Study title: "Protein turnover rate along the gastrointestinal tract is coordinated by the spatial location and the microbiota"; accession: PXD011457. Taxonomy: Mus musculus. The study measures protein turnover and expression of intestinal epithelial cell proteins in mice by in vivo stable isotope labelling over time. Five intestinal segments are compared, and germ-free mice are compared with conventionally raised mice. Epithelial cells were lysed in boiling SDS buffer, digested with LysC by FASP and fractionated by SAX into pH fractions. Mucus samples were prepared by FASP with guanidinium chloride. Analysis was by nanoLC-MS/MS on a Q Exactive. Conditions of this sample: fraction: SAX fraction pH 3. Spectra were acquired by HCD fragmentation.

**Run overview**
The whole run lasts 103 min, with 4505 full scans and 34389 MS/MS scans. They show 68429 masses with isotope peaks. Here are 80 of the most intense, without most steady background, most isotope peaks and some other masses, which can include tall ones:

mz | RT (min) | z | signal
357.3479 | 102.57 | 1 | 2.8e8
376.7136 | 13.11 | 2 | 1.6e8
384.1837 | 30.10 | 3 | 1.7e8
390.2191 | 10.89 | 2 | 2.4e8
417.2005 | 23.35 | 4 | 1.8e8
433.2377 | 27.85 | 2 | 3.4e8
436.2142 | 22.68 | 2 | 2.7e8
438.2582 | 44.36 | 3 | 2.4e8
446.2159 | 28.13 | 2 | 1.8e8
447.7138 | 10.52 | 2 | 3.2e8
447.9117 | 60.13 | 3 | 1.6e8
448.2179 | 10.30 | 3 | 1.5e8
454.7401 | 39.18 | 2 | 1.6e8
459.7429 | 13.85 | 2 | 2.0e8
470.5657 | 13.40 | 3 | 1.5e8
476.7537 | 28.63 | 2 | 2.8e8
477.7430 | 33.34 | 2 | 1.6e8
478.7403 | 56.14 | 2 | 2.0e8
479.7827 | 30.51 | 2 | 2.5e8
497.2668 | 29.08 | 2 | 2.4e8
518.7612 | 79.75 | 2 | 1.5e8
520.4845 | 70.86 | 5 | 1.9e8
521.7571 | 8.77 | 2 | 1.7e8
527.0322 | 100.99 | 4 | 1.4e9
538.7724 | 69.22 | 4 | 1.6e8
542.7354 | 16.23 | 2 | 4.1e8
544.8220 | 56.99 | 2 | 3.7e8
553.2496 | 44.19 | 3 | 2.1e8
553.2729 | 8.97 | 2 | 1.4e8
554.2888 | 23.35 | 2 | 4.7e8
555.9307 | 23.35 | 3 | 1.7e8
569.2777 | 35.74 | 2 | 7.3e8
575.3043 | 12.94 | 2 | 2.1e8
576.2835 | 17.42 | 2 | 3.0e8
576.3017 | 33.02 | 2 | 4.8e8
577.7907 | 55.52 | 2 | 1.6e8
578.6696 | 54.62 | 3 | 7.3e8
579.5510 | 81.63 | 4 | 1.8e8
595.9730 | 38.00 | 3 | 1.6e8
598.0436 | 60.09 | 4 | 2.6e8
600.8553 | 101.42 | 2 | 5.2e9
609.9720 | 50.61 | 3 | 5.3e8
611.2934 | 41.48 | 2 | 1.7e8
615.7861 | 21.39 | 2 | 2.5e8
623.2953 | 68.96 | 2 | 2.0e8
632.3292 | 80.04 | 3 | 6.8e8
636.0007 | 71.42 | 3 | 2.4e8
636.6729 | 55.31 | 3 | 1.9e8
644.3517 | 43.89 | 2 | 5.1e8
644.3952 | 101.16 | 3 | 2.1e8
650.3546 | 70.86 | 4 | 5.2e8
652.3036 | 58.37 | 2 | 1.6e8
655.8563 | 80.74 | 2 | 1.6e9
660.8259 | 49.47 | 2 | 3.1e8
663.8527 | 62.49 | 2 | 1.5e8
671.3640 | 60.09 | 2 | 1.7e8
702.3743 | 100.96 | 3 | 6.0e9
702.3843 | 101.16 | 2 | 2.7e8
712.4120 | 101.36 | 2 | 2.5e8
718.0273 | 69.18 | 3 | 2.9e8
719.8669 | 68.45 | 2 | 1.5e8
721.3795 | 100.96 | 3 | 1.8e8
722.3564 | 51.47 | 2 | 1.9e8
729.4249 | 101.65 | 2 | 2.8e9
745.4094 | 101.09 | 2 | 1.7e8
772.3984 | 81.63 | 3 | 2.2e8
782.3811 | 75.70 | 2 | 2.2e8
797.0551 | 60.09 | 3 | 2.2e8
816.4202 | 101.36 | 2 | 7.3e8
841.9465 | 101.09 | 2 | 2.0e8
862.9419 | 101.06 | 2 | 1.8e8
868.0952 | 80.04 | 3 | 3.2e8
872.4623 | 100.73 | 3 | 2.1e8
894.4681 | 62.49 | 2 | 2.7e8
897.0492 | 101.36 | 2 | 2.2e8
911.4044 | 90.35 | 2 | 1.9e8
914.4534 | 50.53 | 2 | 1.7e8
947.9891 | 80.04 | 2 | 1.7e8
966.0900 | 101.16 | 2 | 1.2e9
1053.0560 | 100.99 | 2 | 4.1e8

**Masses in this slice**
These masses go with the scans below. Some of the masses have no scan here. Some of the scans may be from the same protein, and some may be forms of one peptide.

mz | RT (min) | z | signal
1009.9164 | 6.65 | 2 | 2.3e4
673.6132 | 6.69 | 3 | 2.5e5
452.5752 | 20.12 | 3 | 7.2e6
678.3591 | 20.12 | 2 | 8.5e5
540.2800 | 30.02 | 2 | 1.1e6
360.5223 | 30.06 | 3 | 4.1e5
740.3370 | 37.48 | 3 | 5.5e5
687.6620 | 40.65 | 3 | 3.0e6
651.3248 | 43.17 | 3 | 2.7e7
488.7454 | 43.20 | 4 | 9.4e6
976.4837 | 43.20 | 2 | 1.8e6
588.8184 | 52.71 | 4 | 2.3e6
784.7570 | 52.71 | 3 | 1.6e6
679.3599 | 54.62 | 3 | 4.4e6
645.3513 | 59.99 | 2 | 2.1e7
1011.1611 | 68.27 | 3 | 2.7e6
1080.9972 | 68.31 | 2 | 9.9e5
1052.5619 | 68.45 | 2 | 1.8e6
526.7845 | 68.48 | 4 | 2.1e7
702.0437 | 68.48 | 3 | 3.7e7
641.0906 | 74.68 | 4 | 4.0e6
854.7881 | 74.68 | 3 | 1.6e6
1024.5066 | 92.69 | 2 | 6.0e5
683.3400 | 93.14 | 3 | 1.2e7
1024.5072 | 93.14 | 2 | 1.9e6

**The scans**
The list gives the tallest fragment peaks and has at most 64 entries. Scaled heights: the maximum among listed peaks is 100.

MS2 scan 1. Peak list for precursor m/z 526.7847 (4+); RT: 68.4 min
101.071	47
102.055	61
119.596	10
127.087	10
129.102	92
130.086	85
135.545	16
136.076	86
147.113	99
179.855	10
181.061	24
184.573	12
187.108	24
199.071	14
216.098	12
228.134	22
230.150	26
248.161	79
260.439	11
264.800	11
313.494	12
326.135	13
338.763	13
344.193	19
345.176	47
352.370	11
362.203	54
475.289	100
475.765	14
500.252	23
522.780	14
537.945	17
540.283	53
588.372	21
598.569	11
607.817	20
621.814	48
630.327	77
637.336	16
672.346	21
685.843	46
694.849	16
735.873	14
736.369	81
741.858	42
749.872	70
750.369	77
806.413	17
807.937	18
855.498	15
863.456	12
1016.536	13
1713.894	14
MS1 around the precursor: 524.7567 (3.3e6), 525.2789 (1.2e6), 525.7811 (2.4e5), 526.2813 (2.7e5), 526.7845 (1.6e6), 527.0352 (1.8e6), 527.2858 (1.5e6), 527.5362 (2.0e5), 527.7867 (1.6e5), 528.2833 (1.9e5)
Labelled peaks: 101.071: a_1; 102.055: imm. E; 129.102: y_1-H2O; 130.086: y_1-NH3; 136.076: imm. Y; 147.113: y_1; 216.098: a_2; 228.134: int(LN); 230.150: y_2-H2O; 248.161: y_2; 326.135: b_3-NH3; 344.193: y_3-H2O; 345.176: y_3-NH3; 362.203: y_3; 475.289: y_4; 475.765: b_8-NH3++; 540.283: b_9-NH3++; 588.372: y_5; 621.814: b_10-NH3++; 630.327: b_10++; 685.843: b_11-NH3++; 749.872: b_12-H2O++; 750.369: b_12-NH3++; 806.413: b_13-H2O++; 863.456: b_14-NH3++
Leading candidate: QDVARQLREYQELLNTK (90%)

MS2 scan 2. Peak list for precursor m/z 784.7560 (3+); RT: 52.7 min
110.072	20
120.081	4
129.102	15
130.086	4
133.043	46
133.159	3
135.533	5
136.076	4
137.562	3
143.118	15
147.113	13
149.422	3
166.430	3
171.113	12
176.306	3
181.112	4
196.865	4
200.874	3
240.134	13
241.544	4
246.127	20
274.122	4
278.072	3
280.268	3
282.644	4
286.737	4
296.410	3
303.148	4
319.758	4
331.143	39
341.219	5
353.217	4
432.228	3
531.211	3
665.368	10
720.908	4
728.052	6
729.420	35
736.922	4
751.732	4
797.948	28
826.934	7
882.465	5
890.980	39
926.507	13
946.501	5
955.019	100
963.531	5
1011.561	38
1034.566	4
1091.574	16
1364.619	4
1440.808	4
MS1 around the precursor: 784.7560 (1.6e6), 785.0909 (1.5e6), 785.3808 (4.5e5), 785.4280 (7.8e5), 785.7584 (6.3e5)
Labelled peaks: 110.072: imm. H; 120.081: imm. F; 129.102: y_1-H2O; 130.086: y_1-NH3; 133.043: imm. C(cam); 143.118: a_2; 147.113: y_1; 171.113: b_2; 246.127: int(C(cam)I-CO); 274.122: int(C(cam)I); 303.148: a_3; 331.143: b_3; 720.908: y_14-NH3++; 728.052: y_20+++; 729.420: y_14++; 751.732: y_21+++; 797.948: y_15++; 890.980: y_16++; 926.507: y_17++; 946.501: y_9-NH3; 955.019: y_18++; 963.531: y_9; 1011.561: y_19++; 1034.566: y_10; 1091.574: y_20++; 1440.808: y_14-NH3
Leading candidate: VAC(cam)IGAWHPARVAFSVARAGQK (90%)

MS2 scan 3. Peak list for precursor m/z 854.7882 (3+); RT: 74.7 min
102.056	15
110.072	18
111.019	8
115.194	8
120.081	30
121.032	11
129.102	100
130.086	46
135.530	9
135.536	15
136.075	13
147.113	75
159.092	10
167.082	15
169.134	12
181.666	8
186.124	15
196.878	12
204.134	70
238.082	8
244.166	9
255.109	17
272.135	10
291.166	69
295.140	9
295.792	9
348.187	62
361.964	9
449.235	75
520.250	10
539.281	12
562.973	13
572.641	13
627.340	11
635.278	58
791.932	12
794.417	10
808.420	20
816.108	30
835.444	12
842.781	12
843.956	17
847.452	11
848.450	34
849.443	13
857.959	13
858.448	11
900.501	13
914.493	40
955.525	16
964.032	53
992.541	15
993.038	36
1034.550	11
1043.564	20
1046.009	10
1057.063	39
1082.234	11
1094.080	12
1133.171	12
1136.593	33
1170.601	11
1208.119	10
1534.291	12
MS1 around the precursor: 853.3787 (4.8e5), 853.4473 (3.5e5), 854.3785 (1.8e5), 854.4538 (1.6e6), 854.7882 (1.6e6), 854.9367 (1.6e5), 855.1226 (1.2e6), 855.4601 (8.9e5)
Labelled peaks: 102.056: imm. E; 110.072: imm. H; 120.081: imm. F; 129.102: y_1-H2O; 130.086: y_1-NH3; 147.113: y_1; 186.124: y_2-H2O; 204.134: y_2; 255.109: b_2-NH3; 272.135: b_2; 291.166: y_3; 348.187: y_4; 449.235: y_5; 520.250: b_4; 627.340: b_10++; 635.278: b_5; 808.420: b_13++; 816.108: y_22+++; 847.452: y_9; 848.450: precursor-H2O+++; 849.443: b_14-NH3++; 857.959: b_14++; 914.493: b_15++; 955.525: b_16-NH3++; 964.032: b_16++; 992.541: b_17++; 993.038: b_17++ 13C; 1057.063: b_18++; 1170.601: b_21-H2O++; 1208.119: b_22++
Leading candidate: DRFTDILVRHQSFVLVGETGSGK isolated at M+1 (99%)

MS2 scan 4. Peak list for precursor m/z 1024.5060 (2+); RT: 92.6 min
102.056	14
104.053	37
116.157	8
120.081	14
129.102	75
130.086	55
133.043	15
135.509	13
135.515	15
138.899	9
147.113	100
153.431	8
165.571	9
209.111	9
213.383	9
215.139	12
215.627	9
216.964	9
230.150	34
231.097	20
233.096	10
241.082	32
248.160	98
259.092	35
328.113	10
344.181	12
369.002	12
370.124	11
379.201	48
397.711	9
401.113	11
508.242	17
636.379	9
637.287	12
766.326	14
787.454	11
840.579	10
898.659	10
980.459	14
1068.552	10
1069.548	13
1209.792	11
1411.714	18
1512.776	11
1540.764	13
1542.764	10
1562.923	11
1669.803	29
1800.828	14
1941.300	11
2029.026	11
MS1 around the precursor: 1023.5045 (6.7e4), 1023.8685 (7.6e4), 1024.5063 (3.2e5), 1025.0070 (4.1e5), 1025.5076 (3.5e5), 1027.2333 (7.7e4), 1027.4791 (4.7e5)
Labelled peaks: 102.056: a_1; 104.053: imm. M; 129.102: y_1-H2O; 130.086: y_1-NH3; 133.043: imm. C(cam); 147.113: y_1; 215.139: int(IT); 230.150: y_2-H2O; 231.097: a_2; 233.096: int(MT); 241.082: b_2-H2O; 248.160: y_2; 259.092: b_2; 344.181: int(TLE); 379.201: y_3; 401.113: b_3-H2O; 508.242: y_4; 637.287: y_5; 766.326: y_6; 980.459: y_8; 1068.552: b_9; 1069.548: b_9 13C; 1411.714: b_12; 1512.776: a_13; 1540.764: b_13; 1669.803: b_14; 1800.828: b_15
Leading candidate: EEC(cam)PAVRLITLEEEMTK (99%)

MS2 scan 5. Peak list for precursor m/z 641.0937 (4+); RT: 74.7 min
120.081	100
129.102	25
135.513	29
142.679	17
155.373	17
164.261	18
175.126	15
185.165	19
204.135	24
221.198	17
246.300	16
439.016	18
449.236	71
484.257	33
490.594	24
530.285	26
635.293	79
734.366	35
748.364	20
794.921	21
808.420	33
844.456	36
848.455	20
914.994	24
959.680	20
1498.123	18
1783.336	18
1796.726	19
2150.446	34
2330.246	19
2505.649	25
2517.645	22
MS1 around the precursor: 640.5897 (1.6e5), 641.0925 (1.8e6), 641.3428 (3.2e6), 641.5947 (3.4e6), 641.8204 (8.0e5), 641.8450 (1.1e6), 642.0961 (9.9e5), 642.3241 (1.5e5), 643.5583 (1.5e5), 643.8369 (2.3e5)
Labelled peaks: 120.081: imm. F; 129.102: y_1-H2O; 204.135: y_2; 449.236: y_5; 734.366: y_8; 748.364: b_6; 808.420: b_13++
Leading candidate: DRFTDILVRHQSFVLVGETGSGK (90%)

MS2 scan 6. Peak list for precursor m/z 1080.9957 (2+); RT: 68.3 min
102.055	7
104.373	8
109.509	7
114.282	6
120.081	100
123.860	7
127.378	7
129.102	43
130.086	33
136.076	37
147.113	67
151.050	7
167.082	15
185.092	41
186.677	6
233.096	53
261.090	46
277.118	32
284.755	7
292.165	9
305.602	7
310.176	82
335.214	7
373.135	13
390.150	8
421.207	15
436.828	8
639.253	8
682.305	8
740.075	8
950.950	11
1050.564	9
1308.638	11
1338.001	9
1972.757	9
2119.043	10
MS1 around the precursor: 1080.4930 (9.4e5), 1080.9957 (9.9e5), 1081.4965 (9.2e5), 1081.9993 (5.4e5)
Labelled peaks: 102.055: a_1; 120.081: imm. F; 129.102: y_1-H2O; 130.086: y_1-NH3; 136.076: imm. Y; 147.113: y_1; 233.096: a_2; 261.090: b_2; 277.118: int(FE); 292.165: y_2-H2O; 310.176: y_2; 373.135: int(NEE); 390.150: b_3-H2O; 421.207: y_3-H2O; 682.305: y_5; 1050.564: y_8; 1308.638: y_10
Leading candidate: EMFEDTVEERVINEEYK isolated at M+1 (90%)

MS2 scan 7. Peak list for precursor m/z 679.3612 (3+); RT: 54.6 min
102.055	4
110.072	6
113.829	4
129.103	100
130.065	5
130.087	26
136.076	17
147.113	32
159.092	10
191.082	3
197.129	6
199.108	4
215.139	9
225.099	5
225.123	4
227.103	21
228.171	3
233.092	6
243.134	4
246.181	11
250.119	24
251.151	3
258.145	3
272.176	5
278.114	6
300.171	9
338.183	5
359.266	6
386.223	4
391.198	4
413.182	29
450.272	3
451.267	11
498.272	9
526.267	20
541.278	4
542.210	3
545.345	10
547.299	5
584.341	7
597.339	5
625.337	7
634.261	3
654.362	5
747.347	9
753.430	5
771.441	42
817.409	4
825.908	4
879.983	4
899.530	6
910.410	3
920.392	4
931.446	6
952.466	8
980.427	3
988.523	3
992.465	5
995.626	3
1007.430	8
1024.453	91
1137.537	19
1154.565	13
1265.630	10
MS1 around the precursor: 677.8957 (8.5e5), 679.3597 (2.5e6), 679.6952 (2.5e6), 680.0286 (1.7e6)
Labelled peaks: 102.055: imm. E; 129.103: y_1-H2O; 130.087: y_1-NH3; 136.076: imm. Y; 147.113: y_1; 159.092: imm. W; 199.108: int(PE-CO); 227.103: int(PE); 228.171: y_2-H2O; 246.181: y_2; 250.119: a_2; 272.176: int(WL-CO); 278.114: b_2; 300.171: int(WL); 359.266: y_3; 386.223: y_6++; 391.198: b_3; 413.182: int(PEW); 450.272: y_7++; 526.267: int(PEWL); 541.278: int(KPEW); 545.345: y_4; 547.299: b_4; 625.337: int(PEWLV); 753.430: y_6-H2O; 771.441: y_6; 879.983: y_14++; 899.530: y_7; 1007.430: b_8-NH3; 1024.453: b_8; 1137.537: b_9; 1265.630: b_10
Leading candidate: NYIRTC(cam)TDIKPEWLVK (99%)

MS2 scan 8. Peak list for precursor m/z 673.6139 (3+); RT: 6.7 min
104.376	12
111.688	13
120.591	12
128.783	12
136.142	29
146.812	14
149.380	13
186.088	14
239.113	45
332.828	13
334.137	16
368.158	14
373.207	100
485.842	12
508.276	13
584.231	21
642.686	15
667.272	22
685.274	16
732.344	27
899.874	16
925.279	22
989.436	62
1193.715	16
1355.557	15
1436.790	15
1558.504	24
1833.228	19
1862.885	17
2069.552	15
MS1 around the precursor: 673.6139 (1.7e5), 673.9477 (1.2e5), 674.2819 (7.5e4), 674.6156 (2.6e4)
Labelled peaks: 186.088: int(GQ); 239.113: b_2; 334.137: b_6-H2O++; 368.158: b_3; 373.207: y_3; 584.231: b_5; 667.272: b_6-H2O; 685.274: b_6; 732.344: y_6; 989.436: y_9
Leading candidate: THEDTTGQC(cam)GAETEEPEK (90%)

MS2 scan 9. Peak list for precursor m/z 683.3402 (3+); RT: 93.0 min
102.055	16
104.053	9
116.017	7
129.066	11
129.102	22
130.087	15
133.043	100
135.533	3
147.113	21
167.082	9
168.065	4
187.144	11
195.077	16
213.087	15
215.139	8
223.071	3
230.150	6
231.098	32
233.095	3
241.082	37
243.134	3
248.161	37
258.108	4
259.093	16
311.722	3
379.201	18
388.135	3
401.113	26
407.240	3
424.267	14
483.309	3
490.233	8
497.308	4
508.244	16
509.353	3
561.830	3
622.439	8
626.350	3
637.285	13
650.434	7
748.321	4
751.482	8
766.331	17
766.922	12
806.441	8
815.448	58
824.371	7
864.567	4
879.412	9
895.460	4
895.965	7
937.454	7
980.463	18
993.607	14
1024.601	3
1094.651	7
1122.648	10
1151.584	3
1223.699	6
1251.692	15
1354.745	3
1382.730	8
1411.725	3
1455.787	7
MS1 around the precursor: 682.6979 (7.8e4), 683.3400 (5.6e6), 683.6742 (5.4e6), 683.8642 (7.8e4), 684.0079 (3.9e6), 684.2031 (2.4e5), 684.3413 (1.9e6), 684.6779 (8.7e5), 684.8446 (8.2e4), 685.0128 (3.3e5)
Same neutral mass as scan 4, at another charge and at about the same time. The peaks in common include that scan's b_12, y_1, y_2, y_3, y_4, y_5, y_6 and y_8.
Labelled peaks: 102.055: a_1; 104.053: imm. M; 129.102: y_1-H2O; 130.087: y_1-NH3; 133.043: imm. C(cam); 147.113: y_1; 187.144: int(IT-CO); 215.139: int(IT); 230.150: y_2-H2O; 231.098: a_2; 233.095: int(MT); 241.082: b_2-H2O; 243.134: int(LE); 248.161: y_2; 259.093: b_2; 379.201: y_3; 388.135: int(EEE); 401.113: b_3-H2O; 424.267: int(PAVR); 490.233: y_4-H2O; 508.244: y_4; 637.285: y_5; 650.434: int(PAVRLI); 748.321: y_6-H2O; 766.331: y_6; 766.922: y_13++; 806.441: y_14-H2O++; 815.448: y_14++; 824.371: b_7-H2O; 879.412: y_7; 895.460: y_15++; 895.965: y_15++ 13C; 937.454: b_8-H2O; 980.463: y_8; 1151.584: b_10-H2O; 1411.725: b_12
Leading candidate: EEC(cam)PAVRLITLEEEMTK (99%)

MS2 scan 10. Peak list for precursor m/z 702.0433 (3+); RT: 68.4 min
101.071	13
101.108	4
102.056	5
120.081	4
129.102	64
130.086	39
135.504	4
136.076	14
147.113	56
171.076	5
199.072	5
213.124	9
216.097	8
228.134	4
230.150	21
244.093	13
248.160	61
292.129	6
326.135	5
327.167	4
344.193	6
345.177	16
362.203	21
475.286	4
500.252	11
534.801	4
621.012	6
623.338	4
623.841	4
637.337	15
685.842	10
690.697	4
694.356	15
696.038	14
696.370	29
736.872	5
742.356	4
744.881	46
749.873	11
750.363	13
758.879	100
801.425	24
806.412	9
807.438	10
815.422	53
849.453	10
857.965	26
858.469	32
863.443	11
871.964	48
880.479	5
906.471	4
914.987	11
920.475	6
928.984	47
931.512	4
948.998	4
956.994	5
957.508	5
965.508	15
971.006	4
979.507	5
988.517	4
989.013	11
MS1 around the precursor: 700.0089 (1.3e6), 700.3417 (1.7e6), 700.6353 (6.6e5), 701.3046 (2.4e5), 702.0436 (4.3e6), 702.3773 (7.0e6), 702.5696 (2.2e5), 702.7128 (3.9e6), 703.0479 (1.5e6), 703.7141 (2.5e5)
The same neutral mass as scan 1, at another charge and at about the same time. Recurring here: scan 1's y_1, y_2, y_3 and y_4.
Labelled peaks: 101.071: a_1; 101.108: imm. K; 102.056: imm. E; 129.102: y_1-H2O; 130.086: y_1-NH3; 136.076: imm. Y; 147.113: y_1; 216.097: a_2; 228.134: int(LN); 230.150: y_2-H2O; 244.093: b_2; 248.160: y_2; 292.129: int(YQ); 326.135: b_3-NH3; 344.193: y_3-H2O; 345.177: y_3-NH3; 362.203: y_3; 475.286: y_4; 621.012: y_15+++; 685.842: b_11-NH3++; 694.356: b_11++; 696.038: precursor-H2O+++; 696.370: precursor-NH3+++; 749.873: b_12-H2O++; 750.363: b_12-NH3++; 758.879: b_12++; 806.412: b_13-H2O++; 815.422: b_13++; 863.443: b_14-NH3++; 871.964: b_14++; 920.475: b_15-NH3++; 928.984: b_15++; 979.507: b_16++
Leading candidate: QDVARQLREYQELLNTK (98%)

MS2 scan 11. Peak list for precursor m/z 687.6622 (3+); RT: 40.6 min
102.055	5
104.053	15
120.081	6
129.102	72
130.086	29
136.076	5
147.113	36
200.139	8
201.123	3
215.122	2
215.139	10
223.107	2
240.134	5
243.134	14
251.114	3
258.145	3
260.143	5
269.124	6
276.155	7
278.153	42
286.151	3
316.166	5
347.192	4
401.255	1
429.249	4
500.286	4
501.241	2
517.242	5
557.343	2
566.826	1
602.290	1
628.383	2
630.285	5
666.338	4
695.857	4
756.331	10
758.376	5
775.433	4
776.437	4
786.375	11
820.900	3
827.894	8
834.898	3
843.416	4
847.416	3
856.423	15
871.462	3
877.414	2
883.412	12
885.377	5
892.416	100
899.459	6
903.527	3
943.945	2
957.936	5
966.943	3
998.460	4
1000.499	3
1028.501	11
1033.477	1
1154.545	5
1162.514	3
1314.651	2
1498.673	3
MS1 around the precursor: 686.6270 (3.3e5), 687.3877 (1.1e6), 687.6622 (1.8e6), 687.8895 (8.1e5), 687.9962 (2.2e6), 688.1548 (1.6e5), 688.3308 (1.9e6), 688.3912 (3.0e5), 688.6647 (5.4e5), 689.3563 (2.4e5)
Labelled peaks: 102.055: a_1; 104.053: imm. M; 120.081: imm. F; 129.102: y_1-H2O; 130.086: y_1-NH3; 136.076: imm. Y; 147.113: y_1; 215.139: int(IE-CO); 243.134: int(IE); 260.143: y_2-H2O; 269.124: b_2-NH3; 278.153: y_2; 286.151: b_2; 501.241: b_4; 517.242: y_8++; 602.290: a_5; 630.285: b_5; 666.338: b_11++; 758.376: a_7; 786.375: b_7; 834.898: b_14++; 871.462: a_8; 883.412: b_15-H2O++; 892.416: b_15++; 899.459: b_8; 957.936: b_16++; 1028.501: b_9; 1033.477: y_8; 1162.514: y_9; 1314.651: b_11-NH3
Leading candidate: ERTNEGVIEFRSYSDMK (99%)

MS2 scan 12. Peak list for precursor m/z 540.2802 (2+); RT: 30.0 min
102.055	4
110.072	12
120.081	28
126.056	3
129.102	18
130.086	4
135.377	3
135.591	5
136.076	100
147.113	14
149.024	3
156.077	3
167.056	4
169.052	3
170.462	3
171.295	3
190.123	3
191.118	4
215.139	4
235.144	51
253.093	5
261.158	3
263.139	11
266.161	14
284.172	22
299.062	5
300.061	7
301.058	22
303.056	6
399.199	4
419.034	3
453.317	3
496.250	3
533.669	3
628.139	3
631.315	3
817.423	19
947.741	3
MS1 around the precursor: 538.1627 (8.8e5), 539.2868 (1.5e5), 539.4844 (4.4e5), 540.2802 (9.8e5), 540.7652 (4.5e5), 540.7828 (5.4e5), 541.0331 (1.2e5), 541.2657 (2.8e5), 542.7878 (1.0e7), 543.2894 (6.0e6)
Labelled peaks: 110.072: imm. H; 120.081: imm. F; 129.102: y_1-H2O; 130.086: y_1-NH3; 136.076: imm. Y; 147.113: y_1; 235.144: a_2; 253.093: int(DH); 263.139: b_2; 266.161: y_2-H2O; 284.172: y_2; 399.199: y_3; 817.423: y_7
Leading candidate: YVFASLDHK (95%)

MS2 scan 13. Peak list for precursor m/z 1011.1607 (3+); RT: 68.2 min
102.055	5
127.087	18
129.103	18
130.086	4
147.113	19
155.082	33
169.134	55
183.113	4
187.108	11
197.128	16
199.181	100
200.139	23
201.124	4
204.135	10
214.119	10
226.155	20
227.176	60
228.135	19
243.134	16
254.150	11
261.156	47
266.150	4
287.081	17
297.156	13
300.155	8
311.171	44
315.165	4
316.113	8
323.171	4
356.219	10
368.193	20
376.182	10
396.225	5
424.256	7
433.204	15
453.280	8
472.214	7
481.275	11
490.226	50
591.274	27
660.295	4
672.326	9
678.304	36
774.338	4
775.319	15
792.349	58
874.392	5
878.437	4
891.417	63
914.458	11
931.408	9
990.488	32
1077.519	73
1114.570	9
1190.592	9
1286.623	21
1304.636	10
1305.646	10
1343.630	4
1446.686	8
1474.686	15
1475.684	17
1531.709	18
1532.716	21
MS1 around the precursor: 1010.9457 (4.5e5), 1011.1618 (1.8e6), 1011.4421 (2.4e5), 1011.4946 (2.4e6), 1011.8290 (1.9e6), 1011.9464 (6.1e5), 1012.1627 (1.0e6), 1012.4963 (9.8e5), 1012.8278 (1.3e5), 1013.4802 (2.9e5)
Labelled peaks: 102.055: imm. E; 127.087: int(GP-CO); 129.103: y_1-H2O; 130.086: y_1-NH3; 147.113: y_1; 155.082: int(GP); 169.134: int(PV-CO); 183.113: int(LS-H2O); 187.108: y_2-NH3; 197.128: int(PV); 199.181: a_2; 200.139: int(NI-CO); 201.124: int(LS); 204.135: y_2; 214.119: int(VN); 227.176: b_2; 228.135: int(NI); 243.134: int(LE); 254.150: int(GPV); 261.156: y_3; 297.156: int(NIS-H2O); 300.155: int(LEG); 311.171: int(PVN); 315.165: int(NIS); 316.113: int(EGE); 356.219: b_3; 368.193: int(GPVN); 376.182: y_4; 424.256: int(PVNI); 433.204: y_5; 490.226: y_6; 591.274: y_7; 660.295: y_8-H2O; 672.326: b_13++; 678.304: y_8; 774.338: y_9-H2O; 775.319: y_9-NH3; 792.349: y_9; 874.392: y_10-NH3; 891.417: y_10; 914.458: b_8; 990.488: y_11; 1077.519: y_12; 1114.570: b_10; 1190.592: y_13; 1286.623: b_12; 1304.636: y_14; 1305.646: y_14 13C; 1446.686: a_14; 1474.686: b_14; 1475.684: b_14 13C; 1531.709: b_15; 1532.716: b_15 13C
Leading candidate: LLEGEESRLSGDGMGPVNISVVNSTGGN(deam)GGK (99%)

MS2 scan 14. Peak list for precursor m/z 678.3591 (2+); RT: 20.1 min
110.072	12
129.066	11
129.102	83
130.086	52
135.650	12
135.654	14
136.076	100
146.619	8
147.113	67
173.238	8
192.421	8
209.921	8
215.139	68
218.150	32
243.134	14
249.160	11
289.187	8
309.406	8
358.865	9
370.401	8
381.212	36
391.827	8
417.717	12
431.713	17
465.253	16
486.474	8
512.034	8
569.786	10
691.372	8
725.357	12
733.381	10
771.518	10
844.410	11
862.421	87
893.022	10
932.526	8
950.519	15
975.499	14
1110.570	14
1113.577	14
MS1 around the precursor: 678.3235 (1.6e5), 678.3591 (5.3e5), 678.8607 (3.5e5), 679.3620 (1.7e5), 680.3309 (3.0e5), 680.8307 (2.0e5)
Labelled peaks: 110.072: imm. H; 129.102: y_1-H2O; 130.086: y_1-NH3; 136.076: imm. Y; 147.113: y_1; 215.139: a_2; 218.150: y_2; 243.134: b_2; 381.212: y_3; 431.713: b_6++; 569.786: b_8++; 725.357: b_5; 844.410: b_6-H2O; 862.421: b_6; 950.519: y_7; 975.499: b_7; 1113.577: y_8
Leading candidate: ELYYRHIYAK (99%)

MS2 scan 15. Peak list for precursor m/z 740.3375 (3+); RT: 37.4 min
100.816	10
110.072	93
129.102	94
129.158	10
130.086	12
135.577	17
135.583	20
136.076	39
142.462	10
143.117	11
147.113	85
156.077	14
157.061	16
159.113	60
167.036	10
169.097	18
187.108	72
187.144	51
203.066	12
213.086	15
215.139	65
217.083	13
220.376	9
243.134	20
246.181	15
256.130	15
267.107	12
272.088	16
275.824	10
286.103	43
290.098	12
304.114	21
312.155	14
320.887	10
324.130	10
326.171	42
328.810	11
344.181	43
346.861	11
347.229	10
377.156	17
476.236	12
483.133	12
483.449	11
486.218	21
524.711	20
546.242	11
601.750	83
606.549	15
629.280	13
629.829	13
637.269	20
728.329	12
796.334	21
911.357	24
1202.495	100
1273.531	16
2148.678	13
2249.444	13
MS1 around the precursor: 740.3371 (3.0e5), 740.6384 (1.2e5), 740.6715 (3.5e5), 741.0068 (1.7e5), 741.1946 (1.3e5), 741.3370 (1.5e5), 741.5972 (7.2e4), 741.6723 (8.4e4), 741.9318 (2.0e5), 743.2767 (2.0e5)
Labelled peaks: 110.072: imm. H; 129.102: y_1-H2O; 130.086: y_1-NH3; 147.113: y_1; 159.113: a_2; 169.097: b_2-H2O; 187.108: b_2; 187.144: int(TL-CO); 203.066: int(SD); 215.139: int(TL); 217.083: int(DT); 243.134: int(LE); 246.181: y_2; 256.130: b_3-H2O; 272.088: int(SSD-H2O); 286.103: int(SDT-H2O); 290.098: int(SSD); 304.114: int(SDT); 326.171: int(TLE-H2O); 344.181: int(TLE); 347.229: y_3; 524.711: y_8++; 601.750: y_10++; 637.269: y_11++; 796.334: y_6; 911.357: y_7; 1202.495: y_10; 1273.531: y_11
Leading candidate: VSSDTLETIAPGHDC(cam)C(cam)ETVK (90%)

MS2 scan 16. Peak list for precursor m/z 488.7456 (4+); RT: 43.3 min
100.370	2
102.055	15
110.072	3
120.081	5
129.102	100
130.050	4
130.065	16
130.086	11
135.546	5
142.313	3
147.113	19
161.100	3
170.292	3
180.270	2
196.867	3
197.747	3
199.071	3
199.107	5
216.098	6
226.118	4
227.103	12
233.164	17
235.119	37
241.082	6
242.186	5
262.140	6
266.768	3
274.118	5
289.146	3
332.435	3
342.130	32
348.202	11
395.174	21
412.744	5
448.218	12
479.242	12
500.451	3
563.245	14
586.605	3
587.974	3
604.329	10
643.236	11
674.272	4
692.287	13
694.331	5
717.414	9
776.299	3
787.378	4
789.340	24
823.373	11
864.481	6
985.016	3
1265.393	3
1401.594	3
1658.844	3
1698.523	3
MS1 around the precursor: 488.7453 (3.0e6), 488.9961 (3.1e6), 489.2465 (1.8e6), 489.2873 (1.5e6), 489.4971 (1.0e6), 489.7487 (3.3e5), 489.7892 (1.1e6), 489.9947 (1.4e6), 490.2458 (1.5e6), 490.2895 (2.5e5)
Labelled peaks: 102.055: imm. E; 110.072: imm. H; 129.102: y_1-H2O; 130.086: y_1-NH3; 147.113: y_1; 216.098: y_3-NH3++; 242.186: b_2; 262.140: y_2; 342.130: int(PED); 348.202: int(PHL); 395.174: y_6++; 448.218: y_3; 479.242: int(PHLM); 563.245: y_4; 643.236: int(PEDWD); 674.272: y_5-H2O; 692.287: y_5; 694.331: int(PHLMSQ); 789.340: y_6
Leading candidate: IKPHLMSQEVPEDWDK (90%)

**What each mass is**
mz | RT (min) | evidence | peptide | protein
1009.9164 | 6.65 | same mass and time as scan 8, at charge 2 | THEDTTGQC(cam)GAETEEPEK | Akap13
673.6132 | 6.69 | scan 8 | THEDTTGQC(cam)GAETEEPEK | Akap13
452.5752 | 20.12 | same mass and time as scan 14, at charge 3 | ELYYRHIYAK | Eif3l
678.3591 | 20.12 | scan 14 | ELYYRHIYAK | Eif3l
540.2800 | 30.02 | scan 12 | YVFASLDHK | Akap13
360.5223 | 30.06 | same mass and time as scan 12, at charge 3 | YVFASLDHK | Akap13
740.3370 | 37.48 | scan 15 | VSSDTLETIAPGHDC(cam)C(cam)ETVK | Akap13
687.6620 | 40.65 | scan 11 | ERTNEGVIEFRSYSDMK | Srsf6
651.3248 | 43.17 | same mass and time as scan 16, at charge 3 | IKPHLMSQEVPEDWDK | P4hb
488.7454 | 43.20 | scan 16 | IKPHLMSQEVPEDWDK | P4hb
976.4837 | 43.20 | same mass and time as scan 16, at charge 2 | IKPHLMSQEVPEDWDK | P4hb
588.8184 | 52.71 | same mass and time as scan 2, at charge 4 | VAC(cam)IGAWHPARVAFSVARAGQK | Rpl3
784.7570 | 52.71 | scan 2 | VAC(cam)IGAWHPARVAFSVARAGQK | Rpl3
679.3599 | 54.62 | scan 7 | NYIRTC(cam)TDIKPEWLVK | Dhx15
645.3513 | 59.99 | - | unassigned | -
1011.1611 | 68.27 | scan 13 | LLEGEESRLSGDGMGPVNISVVNSTGGN(deam)GGK | Krt7 (or a close relative)
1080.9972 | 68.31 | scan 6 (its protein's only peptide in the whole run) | EMFEDTVEERVINEEYK isolated at M+1 | Rbbp7 (rests on one peptide)
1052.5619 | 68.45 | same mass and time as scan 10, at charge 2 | QDVARQLREYQELLNTK | Krt7 (or a close relative)
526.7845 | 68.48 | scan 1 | QDVARQLREYQELLNTK | Krt7 (or a close relative)
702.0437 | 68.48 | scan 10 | QDVARQLREYQELLNTK | Krt7 (or a close relative)
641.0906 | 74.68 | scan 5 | DRFTDILVRHQSFVLVGETGSGK | Dhx15
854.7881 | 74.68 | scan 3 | DRFTDILVRHQSFVLVGETGSGK isolated at M+1 | Dhx15
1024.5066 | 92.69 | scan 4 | EEC(cam)PAVRLITLEEEMTK | P4hb
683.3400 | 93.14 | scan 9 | EEC(cam)PAVRLITLEEEMTK | P4hb
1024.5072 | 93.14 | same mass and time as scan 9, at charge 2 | EEC(cam)PAVRLITLEEEMTK | P4hb

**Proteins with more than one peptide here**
- Scans 1, 10 and 13: 2 peptides of Keratin, type II cytoskeletal 7 (Krt7, Q9DCV7). These scans cover residues 360-376 and 389-419 of its 457 residues.
- Scans 3, 5 and 7: 2 peptides of ATP-dependent RNA helicase DHX15 (Dhx15, O35286). These scans cover residues 144-166 and 745-760 of its 795 residues.
- Scans 4, 9 and 16: 2 peptides of Protein disulfide-isomerase (P4hb, P09103). These scans cover residues 312-328 and 353-368 of its 509 residues.
- Scans 8, 12 and 15: 3 peptides of A-kinase anchor protein 13 (Akap13, E9Q394). These scans cover residues 50-69, 1281-1298 and 2232-2240 of its 2776 residues.